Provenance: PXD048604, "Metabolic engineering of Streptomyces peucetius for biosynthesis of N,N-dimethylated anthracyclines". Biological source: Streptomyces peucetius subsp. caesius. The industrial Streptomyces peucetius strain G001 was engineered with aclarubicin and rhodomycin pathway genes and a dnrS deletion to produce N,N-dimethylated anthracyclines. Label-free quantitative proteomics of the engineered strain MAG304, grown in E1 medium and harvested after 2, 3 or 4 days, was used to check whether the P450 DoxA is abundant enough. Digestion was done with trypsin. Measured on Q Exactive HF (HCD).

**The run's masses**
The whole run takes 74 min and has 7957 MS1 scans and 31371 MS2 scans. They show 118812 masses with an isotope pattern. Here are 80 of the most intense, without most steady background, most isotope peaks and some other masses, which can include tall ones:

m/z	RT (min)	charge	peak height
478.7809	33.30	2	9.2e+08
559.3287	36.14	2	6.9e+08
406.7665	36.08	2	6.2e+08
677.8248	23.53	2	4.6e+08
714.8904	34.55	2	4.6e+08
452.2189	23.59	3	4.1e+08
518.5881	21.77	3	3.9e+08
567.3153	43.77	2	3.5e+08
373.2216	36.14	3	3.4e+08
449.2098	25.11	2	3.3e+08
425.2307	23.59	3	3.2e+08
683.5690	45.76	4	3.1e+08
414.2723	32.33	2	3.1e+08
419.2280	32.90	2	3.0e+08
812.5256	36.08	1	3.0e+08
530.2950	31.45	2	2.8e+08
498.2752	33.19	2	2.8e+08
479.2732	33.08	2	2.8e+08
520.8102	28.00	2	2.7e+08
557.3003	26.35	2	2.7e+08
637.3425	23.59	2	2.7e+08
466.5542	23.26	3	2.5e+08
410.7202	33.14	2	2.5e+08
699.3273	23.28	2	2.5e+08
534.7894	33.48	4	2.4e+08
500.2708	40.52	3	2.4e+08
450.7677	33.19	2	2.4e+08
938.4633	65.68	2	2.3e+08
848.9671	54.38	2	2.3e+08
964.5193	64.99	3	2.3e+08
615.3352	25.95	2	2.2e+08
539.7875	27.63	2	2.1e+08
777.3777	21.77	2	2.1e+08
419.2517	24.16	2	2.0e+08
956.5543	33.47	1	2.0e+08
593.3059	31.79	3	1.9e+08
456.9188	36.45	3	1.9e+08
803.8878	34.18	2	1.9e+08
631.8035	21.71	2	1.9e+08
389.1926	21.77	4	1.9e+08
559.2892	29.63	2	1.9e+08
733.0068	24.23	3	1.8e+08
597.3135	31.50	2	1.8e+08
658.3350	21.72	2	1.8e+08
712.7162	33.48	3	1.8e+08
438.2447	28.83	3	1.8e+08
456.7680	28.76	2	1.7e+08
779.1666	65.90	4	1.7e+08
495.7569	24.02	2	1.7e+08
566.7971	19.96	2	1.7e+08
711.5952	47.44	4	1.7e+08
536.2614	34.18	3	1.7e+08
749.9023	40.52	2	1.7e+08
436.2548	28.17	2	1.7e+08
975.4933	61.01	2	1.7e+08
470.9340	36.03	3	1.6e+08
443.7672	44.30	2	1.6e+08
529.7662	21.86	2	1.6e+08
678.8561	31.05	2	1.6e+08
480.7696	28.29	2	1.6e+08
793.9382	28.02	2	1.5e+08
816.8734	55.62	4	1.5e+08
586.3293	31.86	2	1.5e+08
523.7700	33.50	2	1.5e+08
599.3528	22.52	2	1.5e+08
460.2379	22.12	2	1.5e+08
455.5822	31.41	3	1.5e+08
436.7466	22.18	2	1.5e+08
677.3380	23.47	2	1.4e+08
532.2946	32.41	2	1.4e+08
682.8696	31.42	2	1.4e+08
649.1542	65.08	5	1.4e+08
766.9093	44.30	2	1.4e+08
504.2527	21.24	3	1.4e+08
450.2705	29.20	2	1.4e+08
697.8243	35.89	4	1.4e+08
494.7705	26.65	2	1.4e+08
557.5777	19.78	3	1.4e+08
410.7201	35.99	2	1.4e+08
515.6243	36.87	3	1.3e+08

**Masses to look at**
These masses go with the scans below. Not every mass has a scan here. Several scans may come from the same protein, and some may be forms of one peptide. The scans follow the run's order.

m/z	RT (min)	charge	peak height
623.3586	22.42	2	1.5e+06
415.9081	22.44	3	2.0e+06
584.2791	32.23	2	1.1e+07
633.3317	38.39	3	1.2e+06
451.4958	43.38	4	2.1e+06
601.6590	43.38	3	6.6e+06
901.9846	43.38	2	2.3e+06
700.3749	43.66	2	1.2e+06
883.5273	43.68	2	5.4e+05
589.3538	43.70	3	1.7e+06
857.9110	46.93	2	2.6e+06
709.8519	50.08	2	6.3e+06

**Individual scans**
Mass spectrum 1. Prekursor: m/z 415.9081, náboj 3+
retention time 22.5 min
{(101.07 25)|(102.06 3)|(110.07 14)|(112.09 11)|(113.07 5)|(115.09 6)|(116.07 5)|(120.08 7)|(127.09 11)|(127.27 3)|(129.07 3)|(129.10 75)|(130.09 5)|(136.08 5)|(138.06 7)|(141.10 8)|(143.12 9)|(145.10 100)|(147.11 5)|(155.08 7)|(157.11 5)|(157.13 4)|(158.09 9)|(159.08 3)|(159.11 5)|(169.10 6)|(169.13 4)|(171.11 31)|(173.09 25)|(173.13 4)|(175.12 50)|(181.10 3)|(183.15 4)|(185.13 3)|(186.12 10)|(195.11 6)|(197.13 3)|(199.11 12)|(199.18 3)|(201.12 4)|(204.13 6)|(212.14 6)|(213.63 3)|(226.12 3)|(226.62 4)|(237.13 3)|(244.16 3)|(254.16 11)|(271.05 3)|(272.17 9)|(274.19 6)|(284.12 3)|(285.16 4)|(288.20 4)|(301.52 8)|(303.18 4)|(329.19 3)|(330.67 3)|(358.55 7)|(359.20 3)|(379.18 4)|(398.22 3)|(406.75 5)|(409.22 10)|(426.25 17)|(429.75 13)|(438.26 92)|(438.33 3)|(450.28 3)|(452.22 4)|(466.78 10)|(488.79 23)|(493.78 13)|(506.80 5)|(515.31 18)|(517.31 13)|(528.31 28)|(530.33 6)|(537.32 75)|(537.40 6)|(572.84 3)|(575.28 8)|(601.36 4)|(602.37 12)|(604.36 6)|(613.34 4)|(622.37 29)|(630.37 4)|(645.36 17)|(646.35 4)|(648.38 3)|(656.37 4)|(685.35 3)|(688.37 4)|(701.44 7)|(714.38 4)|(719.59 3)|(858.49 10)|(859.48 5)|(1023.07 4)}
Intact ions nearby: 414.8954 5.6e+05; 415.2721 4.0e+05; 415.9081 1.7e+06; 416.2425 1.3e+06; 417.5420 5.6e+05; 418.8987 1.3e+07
Fragment assignments: 175.12 (y1+ +R), 272.17 (y2+ +P), 329.19 (y3+ +G), 426.25 (y4+ +P), 213.63 (y4++), 622.37 (y6+ +PV), 438.26 (y8++ +PR), 488.79 (y9++ +T), 537.32 (y10++ +P), 358.55 (y10+++), 572.84 (y11++ +A), 173.09 (b2+ +TA), 157.11 (y1-H2O+), 158.09 (y1-NH3+), 254.16 (y2-H2O+), 409.22 (y4-NH3+), 303.18 (y6-NH3++), 858.49 (y8-NH3+), 429.75 (y8-NH3++), 528.31 (y10-H2O++), 155.08 (b2-H2O+), 145.10 (a2+), 141.10 (int(AP-CO)), 169.10 (int(AP)), 169.13 (int(PV-CO)), 171.11 (int(PT-CO)), 181.10 (int(PT-H2O)), 197.13 (int(PV)), 199.11 (int(PT)), 450.28 (int(PRPV)), 648.38 (int(PTPRPV)), 112.09 (immonium R-NH3)
Match: TAPTPRPVPGPR [0.99]

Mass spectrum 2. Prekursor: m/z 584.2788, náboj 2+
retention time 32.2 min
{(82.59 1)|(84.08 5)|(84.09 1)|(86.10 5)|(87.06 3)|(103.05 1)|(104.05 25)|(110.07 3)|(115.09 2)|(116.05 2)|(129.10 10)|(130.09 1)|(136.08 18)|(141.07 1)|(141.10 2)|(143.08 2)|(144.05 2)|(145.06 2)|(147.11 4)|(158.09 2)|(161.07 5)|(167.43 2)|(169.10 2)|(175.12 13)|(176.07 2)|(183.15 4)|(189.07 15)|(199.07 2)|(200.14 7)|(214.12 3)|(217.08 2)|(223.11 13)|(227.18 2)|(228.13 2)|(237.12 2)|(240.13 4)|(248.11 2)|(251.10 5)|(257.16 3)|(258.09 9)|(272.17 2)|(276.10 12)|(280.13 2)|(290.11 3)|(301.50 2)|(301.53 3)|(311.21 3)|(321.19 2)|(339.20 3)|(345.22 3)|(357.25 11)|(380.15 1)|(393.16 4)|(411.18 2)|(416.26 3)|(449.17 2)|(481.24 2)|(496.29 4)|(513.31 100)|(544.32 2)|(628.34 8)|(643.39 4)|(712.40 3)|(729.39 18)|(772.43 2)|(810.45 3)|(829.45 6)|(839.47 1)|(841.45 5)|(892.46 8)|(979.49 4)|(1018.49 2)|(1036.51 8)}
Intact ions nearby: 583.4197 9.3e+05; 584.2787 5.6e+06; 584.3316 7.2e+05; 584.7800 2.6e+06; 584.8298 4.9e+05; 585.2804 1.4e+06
Fragment assignments: 175.12 (y1+ +R), 345.22 (y3+ +GI), 416.26 (y4+ +A), 513.31 (y5+ +P), 257.16 (y5++), 628.34 (y6+ +D), 729.39 (y7+ +T), 892.46 (y8+ +Y), 979.49 (y9+ +S), 1036.51 (y10+ +G), 189.07 (b2+ +MG), 276.10 (b3+ +S), 158.09 (y1-NH3+), 496.29 (y5-NH3+), 481.24 (y9-H2O++), 258.09 (b3-H2O+), 161.07 (a2+), 248.11 (a3+), 141.10 (int(PA-CO)), 145.06 (int(GS)), 169.10 (int(PA)), 199.07 (int(TD-H2O)), 217.08 (int(TD)), 223.11 (int(SY-CO)), 251.10 (int(SY)), 339.20 (int(PAGI)), 380.15 (int(YTD)), 86.10 (immonium L/I), 104.05 (immonium M), 136.08 (immonium Y)
Match: MGSYTDPAGIR [0.99]

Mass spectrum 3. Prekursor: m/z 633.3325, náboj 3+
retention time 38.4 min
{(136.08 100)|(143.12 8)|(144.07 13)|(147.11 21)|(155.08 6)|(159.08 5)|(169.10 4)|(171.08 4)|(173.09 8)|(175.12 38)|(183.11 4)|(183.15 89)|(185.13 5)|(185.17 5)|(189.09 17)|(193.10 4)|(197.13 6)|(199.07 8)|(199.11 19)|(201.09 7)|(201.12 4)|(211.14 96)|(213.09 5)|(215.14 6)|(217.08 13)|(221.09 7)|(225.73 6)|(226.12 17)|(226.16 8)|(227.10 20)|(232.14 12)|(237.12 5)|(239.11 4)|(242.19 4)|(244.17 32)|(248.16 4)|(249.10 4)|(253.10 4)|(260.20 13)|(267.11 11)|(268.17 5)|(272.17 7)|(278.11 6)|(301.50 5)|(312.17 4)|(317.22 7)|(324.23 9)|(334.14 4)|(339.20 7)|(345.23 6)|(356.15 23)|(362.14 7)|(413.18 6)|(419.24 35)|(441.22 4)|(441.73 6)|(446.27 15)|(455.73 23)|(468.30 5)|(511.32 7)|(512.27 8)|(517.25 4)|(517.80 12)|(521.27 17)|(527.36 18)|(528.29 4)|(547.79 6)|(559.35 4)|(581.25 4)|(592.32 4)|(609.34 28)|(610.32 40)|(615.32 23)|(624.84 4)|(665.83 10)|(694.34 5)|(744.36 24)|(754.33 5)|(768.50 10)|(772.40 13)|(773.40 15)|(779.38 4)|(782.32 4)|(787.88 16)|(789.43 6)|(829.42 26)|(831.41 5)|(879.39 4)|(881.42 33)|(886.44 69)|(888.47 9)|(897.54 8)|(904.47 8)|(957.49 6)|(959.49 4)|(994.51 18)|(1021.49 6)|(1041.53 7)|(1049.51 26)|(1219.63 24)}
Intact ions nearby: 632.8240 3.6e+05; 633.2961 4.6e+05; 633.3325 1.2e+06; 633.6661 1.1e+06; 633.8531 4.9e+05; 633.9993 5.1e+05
Fragment assignments: 175.12 (y1+ +R), 272.17 (y2+ +P), 528.29 (y5+ +AQG), 615.32 (y6+ +S), 744.36 (y7+ +E), 881.42 (y8+ +H), 441.22 (y8++), 994.51 (y9+ +I), 1219.63 (y11+ +PQ), 610.32 (y11++), 787.88 (y14++ +PEE), 211.14 (b2+ +PL), 324.23 (b3+ +I), 904.47 (b8+), 312.17 (y3-NH3+), 665.83 (y12-H2O++), 779.38 (y14-NH3++), 183.15 (a2+), 339.20 (int(PQI)), 356.15 (int(PEE)), 694.34 (int(PEEPQI))
Match: PLIPEEPQIHESAQGPR [0.99]
Likely co-fragmented peptide: DTYGGYYTLGR [z=2] - 217.08 (b2+), 232.14 (y2+), 345.23 (y3+), 446.27 (y4+), 609.34 (y5+), 772.40 (y6+), 829.42 (y7+), 886.44 (y8+), 1049.51 (y9+)

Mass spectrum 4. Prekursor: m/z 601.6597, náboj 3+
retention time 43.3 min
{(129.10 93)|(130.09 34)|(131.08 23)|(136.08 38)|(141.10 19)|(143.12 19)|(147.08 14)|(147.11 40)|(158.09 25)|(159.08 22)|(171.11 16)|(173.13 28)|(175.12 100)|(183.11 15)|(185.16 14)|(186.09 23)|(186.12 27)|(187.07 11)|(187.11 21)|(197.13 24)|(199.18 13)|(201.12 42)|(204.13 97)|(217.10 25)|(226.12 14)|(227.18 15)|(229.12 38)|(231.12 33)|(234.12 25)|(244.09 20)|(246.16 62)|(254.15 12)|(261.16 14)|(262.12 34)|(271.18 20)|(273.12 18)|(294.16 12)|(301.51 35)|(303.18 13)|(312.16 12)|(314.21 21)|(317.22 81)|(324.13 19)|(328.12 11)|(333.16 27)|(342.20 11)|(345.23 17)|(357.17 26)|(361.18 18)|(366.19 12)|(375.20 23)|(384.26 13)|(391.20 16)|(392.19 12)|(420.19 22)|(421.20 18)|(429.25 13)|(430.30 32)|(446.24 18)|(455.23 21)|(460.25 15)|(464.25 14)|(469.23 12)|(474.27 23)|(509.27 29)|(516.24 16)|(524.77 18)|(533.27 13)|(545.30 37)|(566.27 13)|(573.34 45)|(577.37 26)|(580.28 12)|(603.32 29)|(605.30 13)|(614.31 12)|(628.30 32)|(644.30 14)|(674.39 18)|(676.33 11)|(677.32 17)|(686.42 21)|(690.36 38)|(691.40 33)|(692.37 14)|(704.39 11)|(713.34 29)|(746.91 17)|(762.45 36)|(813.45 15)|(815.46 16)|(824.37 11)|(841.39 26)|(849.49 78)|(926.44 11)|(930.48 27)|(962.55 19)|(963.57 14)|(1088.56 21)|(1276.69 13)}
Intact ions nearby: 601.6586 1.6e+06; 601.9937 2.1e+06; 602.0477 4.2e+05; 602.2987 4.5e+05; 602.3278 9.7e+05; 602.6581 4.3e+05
Fragment assignments: 147.11 (y1+ +K), 204.13 (y2+ +G), 317.22 (y3+ +L), 430.30 (y4+ +L), 577.37 (y5+ +F), 691.40 (y6+ +N), 762.45 (y7+ +A), 849.49 (y8+ +S), 962.55 (y9+ +L), 603.32 (y11++ +DQ), 1276.69 (y12+ +A), 262.12 (b2+ +FN), 713.34 (b6+), 357.17 (b6++), 841.39 (b7+ +Q), 421.20 (b7++), 129.10 (y1-H2O+), 130.09 (y1-NH3+), 186.12 (y2-H2O+), 187.11 (y2-NH3+), 674.39 (y6-NH3+), 509.27 (b4-H2O+), 824.37 (b7-NH3+), 469.23 (b8-NH3++), 605.30 (b11-NH3++), 234.12 (a2+), 273.12 (int(SAN)), 324.13 (int(HAD)), 333.16 (int(ANF)), 375.20 (int(NFL)), 420.19 (int(SANF)), 446.24 (int(ANFL))
Match: FNKHADQLSANFLLGK [0.99]

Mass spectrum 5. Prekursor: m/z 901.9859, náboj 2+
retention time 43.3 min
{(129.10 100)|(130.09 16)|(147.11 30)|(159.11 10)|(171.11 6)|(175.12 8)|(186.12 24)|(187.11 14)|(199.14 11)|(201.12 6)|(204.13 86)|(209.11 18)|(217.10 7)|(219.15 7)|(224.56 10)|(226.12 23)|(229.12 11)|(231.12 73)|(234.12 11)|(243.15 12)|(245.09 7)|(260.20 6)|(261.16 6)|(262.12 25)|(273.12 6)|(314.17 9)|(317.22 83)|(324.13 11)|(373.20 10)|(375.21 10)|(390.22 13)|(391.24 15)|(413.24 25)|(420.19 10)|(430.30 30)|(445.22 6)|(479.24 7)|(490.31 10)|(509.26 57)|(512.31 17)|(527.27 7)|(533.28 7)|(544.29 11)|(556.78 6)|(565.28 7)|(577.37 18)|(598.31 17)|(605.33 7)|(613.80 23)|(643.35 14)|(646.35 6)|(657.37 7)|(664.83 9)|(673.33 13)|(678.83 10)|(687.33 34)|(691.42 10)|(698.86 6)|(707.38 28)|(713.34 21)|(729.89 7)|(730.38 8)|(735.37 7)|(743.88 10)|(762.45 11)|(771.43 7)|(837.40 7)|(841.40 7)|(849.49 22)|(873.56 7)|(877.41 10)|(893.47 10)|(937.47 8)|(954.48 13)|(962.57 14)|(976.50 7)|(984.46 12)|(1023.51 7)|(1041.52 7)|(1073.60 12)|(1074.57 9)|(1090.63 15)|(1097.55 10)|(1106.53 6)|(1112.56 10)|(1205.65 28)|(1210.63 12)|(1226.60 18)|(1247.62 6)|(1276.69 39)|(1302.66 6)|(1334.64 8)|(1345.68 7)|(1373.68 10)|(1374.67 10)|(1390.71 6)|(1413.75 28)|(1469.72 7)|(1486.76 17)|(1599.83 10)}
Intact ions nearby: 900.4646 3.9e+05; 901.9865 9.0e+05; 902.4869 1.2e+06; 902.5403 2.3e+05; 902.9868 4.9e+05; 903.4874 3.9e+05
The same neutral mass as scan 4, in a different charge state and at about the same time. Shared peaks include that scan's y2+, y3+, y4+, y5+, y7+, y8+, y9+ and y12+.
Fragment assignments: 147.11 (y1+ +K), 204.13 (y2+ +G), 317.22 (y3+ +L), 430.30 (y4+ +L), 577.37 (y5+ +F), 691.42 (y6+ +N), 762.45 (y7+ +A), 849.49 (y8+ +S), 962.57 (y9+ +L), 1090.63 (y10+ +Q), 1205.65 (y11+ +D), 1276.69 (y12+ +A), 1413.75 (y13+ +H), 707.38 (y13++), 771.43 (y14++ +K), 262.12 (b2+ +FN), 390.22 (b3+ +K), 527.27 (b4+ +H), 598.31 (b5+ +A), 713.34 (b6+ +D), 841.40 (b7+ +Q), 954.48 (b8+ +L), 1041.52 (b9+ +S), 1112.56 (b10+ +A), 556.78 (b10++), 1226.60 (b11+ +N), 613.80 (b11++), 1373.68 (b12+ +F), 687.33 (b12++), 1486.76 (b13+ +L), 743.88 (b13++), 1599.83 (b14+ +L), 129.10 (y1-H2O+), 130.09 (y1-NH3+), 186.12 (y2-H2O+), 187.11 (y2-NH3+), 1073.60 (y10-NH3+), 698.86 (y13-NH3++), 245.09 (b2-NH3+), 509.26 (b4-H2O+), 937.47 (b8-NH3+), 1023.51 (b9-H2O+), 678.83 (b12-NH3++), 1469.72 (b13-NH3+), 735.37 (b13-NH3++), 234.12 (a2+), 1345.68 (a12+), 893.47 (p-NH3++), 171.11 (int(LG)), 201.12 (int(LS)), 209.11 (int(HA)), 243.15 (int(NK)), 261.16 (int(FL)), 273.12 (int(SAN)), 324.13 (int(HAD)), 375.21 (int(NFL)), 420.19 (int(SANF)), 1374.67 (b12+ iso1)
Match: FNKHADQLSANFLLGK [0.99]

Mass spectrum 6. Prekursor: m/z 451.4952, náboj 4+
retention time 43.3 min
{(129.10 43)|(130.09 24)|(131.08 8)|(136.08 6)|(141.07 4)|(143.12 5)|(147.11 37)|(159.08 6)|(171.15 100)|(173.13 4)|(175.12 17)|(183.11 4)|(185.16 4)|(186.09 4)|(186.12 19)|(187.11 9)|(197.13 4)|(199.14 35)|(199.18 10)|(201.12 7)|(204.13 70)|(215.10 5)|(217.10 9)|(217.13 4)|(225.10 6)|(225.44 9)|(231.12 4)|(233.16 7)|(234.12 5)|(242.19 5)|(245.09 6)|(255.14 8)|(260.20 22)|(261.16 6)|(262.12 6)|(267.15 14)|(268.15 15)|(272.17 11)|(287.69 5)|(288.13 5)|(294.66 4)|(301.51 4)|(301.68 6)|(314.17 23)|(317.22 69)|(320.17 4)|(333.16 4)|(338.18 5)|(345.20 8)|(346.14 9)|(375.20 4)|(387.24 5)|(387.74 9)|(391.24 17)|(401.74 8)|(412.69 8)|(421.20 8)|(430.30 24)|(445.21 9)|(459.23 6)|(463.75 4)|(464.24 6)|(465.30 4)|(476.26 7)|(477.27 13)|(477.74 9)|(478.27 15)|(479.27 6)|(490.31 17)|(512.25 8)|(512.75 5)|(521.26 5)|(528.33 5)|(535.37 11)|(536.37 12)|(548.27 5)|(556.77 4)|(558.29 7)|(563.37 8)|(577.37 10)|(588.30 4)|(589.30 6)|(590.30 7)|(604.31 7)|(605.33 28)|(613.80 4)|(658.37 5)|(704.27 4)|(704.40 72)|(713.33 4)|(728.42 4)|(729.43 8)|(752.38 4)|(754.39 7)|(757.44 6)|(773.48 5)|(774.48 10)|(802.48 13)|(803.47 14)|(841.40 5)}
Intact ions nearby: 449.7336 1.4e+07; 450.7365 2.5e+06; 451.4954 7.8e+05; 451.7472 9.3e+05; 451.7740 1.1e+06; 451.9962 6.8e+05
Same neutral mass as scan 5, at another charge and at about the same time. The peaks in common include that scan's b7+, b10++, b11++, y1+, y2+, y3+, y4+ and y5+.
Fragment assignments: 147.11 (y1+ +K), 204.13 (y2+ +G), 317.22 (y3+ +L), 430.30 (y4+ +L), 577.37 (y5+ +F), 262.12 (b2+ +FN), 713.33 (b6+), 841.40 (b7+ +Q), 421.20 (b7++), 477.74 (b8++ +L), 521.26 (b9++ +S), 556.77 (b10++ +A), 613.80 (b11++ +N), 129.10 (y1-H2O+), 130.09 (y1-NH3+), 186.12 (y2-H2O+), 187.11 (y2-NH3+), 245.09 (b2-NH3+), 412.69 (b7-NH3++), 512.25 (b9-H2O++), 512.75 (b9-NH3++), 234.12 (a2+), 333.16 (int(ANF)), 375.20 (int(NFL))
Match: FNKHADQLSANFLLGK [0.99]
Likely co-fragmented peptide: VVVDVMLK [z=2] - 199.14 (b2+), 260.20 (y2+), 391.24 (y3+), 490.31 (y4+), 605.33 (y5+), 704.40 (y6+), 803.47 (y7+)

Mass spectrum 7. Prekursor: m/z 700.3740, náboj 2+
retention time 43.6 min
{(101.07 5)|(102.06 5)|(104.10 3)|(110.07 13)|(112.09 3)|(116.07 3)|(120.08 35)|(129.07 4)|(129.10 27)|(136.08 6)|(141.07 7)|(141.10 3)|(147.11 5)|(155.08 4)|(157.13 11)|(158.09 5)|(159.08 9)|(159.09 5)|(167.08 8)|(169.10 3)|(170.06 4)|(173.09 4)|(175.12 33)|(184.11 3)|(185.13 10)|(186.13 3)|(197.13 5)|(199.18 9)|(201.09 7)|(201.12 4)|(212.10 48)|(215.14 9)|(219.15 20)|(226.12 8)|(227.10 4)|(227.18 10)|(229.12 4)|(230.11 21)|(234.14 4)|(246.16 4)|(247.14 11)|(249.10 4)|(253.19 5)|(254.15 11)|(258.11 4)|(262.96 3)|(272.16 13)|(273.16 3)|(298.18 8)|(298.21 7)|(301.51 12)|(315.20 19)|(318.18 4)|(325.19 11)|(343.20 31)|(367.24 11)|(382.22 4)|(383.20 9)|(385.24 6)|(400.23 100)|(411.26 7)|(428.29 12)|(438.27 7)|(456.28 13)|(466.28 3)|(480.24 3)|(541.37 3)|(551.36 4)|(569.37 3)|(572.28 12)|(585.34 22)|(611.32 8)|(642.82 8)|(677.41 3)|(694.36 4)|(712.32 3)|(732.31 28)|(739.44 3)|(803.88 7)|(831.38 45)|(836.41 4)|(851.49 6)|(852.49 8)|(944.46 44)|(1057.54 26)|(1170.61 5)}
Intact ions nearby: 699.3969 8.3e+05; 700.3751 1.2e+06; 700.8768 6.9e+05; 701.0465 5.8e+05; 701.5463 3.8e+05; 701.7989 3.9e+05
Fragment assignments: 175.12 (y1+ +R), 400.23 (y3+ +PQ), 572.28 (y5+ +GD), 732.31 (y6+ +C[Carbamidomethyl]), 831.38 (y7+ +V), 944.46 (y8+ +I), 1057.54 (y9+ +L), 159.08 (b2+ +AS), 230.11 (b3+ +A), 343.20 (b4+ +L), 456.28 (b5+ +L), 569.37 (b6+ +I), 158.09 (y1-NH3+), 382.22 (y3-H2O+), 383.20 (y3-NH3+), 141.07 (b2-H2O+), 212.10 (b3-H2O+), 325.19 (b4-H2O+), 438.27 (b5-H2O+), 551.36 (b6-H2O+), 315.20 (a4+), 428.29 (a5+), 541.37 (a6+), 157.13 (int(AL-CO)), 185.13 (int(AL)), 199.18 (int(LL-CO)), 226.12 (int(PQ)), 227.18 (int(LL)), 254.15 (int(SAL-H2O)), 272.16 (int(SAL)), 298.21 (int(ALL)), 385.24 (int(SALL)), 101.07 (immonium Q), 112.09 (immonium R-NH3)
Match: ASALLIVC[Carbamidomethyl]GDPQR [0.99]

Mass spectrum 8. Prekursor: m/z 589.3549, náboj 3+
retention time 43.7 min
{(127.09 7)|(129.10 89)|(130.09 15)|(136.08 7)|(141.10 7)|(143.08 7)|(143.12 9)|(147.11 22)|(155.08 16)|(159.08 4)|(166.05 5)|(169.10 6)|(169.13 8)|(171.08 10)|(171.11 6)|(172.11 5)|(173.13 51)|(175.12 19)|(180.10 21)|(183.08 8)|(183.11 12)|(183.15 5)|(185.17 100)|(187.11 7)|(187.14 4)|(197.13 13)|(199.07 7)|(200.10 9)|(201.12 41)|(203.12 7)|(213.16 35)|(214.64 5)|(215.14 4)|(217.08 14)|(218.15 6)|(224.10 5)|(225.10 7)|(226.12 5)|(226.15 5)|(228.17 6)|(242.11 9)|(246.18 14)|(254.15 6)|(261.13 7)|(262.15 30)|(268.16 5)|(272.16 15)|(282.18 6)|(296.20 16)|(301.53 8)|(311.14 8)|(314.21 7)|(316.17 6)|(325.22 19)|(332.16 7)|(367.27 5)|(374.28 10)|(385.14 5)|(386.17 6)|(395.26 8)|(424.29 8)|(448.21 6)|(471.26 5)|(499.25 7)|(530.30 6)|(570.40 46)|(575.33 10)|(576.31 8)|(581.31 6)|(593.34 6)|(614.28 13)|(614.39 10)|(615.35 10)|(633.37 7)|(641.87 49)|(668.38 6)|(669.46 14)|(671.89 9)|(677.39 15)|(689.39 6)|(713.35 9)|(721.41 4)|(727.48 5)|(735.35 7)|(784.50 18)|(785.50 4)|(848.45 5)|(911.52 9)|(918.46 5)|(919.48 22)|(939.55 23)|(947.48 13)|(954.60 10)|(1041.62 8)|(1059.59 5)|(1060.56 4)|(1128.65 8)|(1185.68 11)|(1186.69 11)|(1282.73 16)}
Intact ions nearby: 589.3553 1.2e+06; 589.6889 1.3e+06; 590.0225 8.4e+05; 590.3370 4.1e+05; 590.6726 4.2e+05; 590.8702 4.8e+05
Fragment assignments: 147.11 (y1+ +K), 246.18 (y2+ +V), 374.28 (y3+ +K), 570.40 (y5+ +PV), 669.46 (y6+ +V), 954.60 (y9+ +GID), 1041.62 (y10+ +S), 1128.65 (y11+ +S), 1185.68 (y12+ +G), 593.34 (y12++), 1282.73 (y13+ +P), 641.87 (y13++), 677.39 (y14++ +A), 213.16 (b2+ +LV), 314.21 (b3+ +T), 129.10 (y1-H2O+), 130.09 (y1-NH3+), 228.17 (y2-H2O+), 633.37 (y13-NH3++), 668.38 (y14-H2O++), 296.20 (b3-H2O+), 395.26 (b4-H2O+), 185.17 (a2+), 224.10 (int(PGS-H2O)), 242.11 (int(PGS)), 254.15 (int(TVA-H2O)), 268.16 (int(VAP)), 272.16 (int(TVA)), 325.22 (int(PVK)), 386.17 (int(PGSSG)), 424.29 (int(VPVK)), 499.25 (int(PGSSGI)), 1186.69 (y12+ iso1)
Match: LVTVAPGSSGIDVPVKVK [0.99]

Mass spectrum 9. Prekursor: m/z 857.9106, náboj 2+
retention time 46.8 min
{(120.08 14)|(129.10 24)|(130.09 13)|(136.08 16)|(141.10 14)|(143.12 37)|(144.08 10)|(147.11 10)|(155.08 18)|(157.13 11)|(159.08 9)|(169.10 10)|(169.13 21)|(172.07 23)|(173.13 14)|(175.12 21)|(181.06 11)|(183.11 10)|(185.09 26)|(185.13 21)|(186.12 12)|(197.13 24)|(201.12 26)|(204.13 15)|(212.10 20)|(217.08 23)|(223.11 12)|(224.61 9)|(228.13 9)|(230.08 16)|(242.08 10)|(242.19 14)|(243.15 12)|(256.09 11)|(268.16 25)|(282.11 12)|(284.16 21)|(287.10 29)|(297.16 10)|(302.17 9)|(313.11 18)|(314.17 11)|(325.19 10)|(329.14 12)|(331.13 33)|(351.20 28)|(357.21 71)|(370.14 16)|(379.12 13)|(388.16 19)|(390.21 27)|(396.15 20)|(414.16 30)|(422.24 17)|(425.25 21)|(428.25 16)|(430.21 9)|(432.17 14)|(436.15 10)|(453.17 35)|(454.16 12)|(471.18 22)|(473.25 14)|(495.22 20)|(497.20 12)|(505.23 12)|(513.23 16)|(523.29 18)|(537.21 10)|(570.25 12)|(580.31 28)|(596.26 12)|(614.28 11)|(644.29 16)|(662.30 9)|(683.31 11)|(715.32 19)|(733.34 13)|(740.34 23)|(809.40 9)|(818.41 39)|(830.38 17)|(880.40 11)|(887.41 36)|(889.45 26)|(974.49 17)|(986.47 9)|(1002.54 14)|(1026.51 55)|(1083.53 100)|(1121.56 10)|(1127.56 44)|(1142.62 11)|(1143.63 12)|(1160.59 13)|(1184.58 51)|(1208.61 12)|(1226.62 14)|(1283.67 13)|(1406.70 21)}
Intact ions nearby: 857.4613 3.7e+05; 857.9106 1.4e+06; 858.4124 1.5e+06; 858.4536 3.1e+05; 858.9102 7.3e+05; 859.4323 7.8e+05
Fragment assignments: none made
Match: none found

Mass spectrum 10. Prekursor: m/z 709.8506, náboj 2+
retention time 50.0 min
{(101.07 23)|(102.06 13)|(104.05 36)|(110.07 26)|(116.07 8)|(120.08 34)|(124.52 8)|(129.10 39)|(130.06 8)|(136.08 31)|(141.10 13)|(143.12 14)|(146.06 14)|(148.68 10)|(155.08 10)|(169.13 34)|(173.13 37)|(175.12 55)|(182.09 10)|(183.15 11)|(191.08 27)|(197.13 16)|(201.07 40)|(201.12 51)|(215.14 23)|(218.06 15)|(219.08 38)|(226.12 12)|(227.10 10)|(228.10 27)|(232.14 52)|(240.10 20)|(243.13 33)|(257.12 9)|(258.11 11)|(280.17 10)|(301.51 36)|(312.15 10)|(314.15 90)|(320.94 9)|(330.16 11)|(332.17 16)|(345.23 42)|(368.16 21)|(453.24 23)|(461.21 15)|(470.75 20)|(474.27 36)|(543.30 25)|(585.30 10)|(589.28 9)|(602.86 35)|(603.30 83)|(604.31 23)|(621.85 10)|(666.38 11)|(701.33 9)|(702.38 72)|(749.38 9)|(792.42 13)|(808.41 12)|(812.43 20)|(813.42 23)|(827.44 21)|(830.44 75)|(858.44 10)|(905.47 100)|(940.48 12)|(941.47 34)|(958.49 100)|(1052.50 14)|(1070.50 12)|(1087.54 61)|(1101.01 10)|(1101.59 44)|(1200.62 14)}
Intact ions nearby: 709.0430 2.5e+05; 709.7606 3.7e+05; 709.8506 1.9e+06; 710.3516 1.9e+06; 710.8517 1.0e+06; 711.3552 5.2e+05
Fragment assignments: 175.12 (y1+ +R), 232.14 (y2+ +G), 345.23 (y3+ +L), 474.27 (y4+ +E), 702.38 (y6+ +VE), 830.44 (y7+ +Q), 958.49 (y8+ +Q), 1087.54 (y9+ +E), 1200.62 (y10+ +L), 219.08 (b2+ +MS), 332.17 (b3+ +L), 461.21 (b4+ +E), 585.30 (y5-H2O+), 812.43 (y7-H2O+), 813.42 (y7-NH3+), 940.48 (y8-H2O+), 941.47 (y8-NH3+), 470.75 (y8-H2O++), 201.07 (b2-H2O+), 314.15 (b3-H2O+), 191.08 (a2+), 173.13 (int(SL-CO)), 201.12 (int(SL)), 215.14 (int(LE-CO)), 240.10 (int(EQ-H2O)), 243.13 (int(LE)), 257.12 (int(QQ)), 258.11 (int(EQ)), 330.16 (int(SLE)), 101.07 (immonium Q), 102.06 (immonium E), 104.05 (immonium M)
Match: MSLEQQVEELGR [0.99]

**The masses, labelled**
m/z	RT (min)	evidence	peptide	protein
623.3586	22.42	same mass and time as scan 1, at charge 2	TAPTPRPVPGPR	Uncharacterized protein (A0ABY6IDE4)
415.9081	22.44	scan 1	TAPTPRPVPGPR	Uncharacterized protein (A0ABY6IDE4)
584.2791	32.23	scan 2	MGSYTDPAGIR	-
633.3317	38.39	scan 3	PLIPEEPQIHESAQGPR	Uncharacterized protein (A0ABY6IDE4)
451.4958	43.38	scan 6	FNKHADQLSANFLLGK	-
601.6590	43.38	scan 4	FNKHADQLSANFLLGK	-
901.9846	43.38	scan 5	FNKHADQLSANFLLGK	-
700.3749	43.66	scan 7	ASALLIVC[Carbamidomethyl]GDPQR	Uncharacterized protein (A0ABY6IDE4)
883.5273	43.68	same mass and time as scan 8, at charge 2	LVTVAPGSSGIDVPVKVK	-
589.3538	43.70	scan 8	LVTVAPGSSGIDVPVKVK	-
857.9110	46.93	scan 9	unknown	-
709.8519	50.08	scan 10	MSLEQQVEELGR	-

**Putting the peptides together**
- Scans 1, 3 and 7: 3 peptides of Uncharacterized protein (OGH68_27760, A0ABY6IDE4). These scans cover residues 2-18, 26-37 and 185-197 of its 206 residues.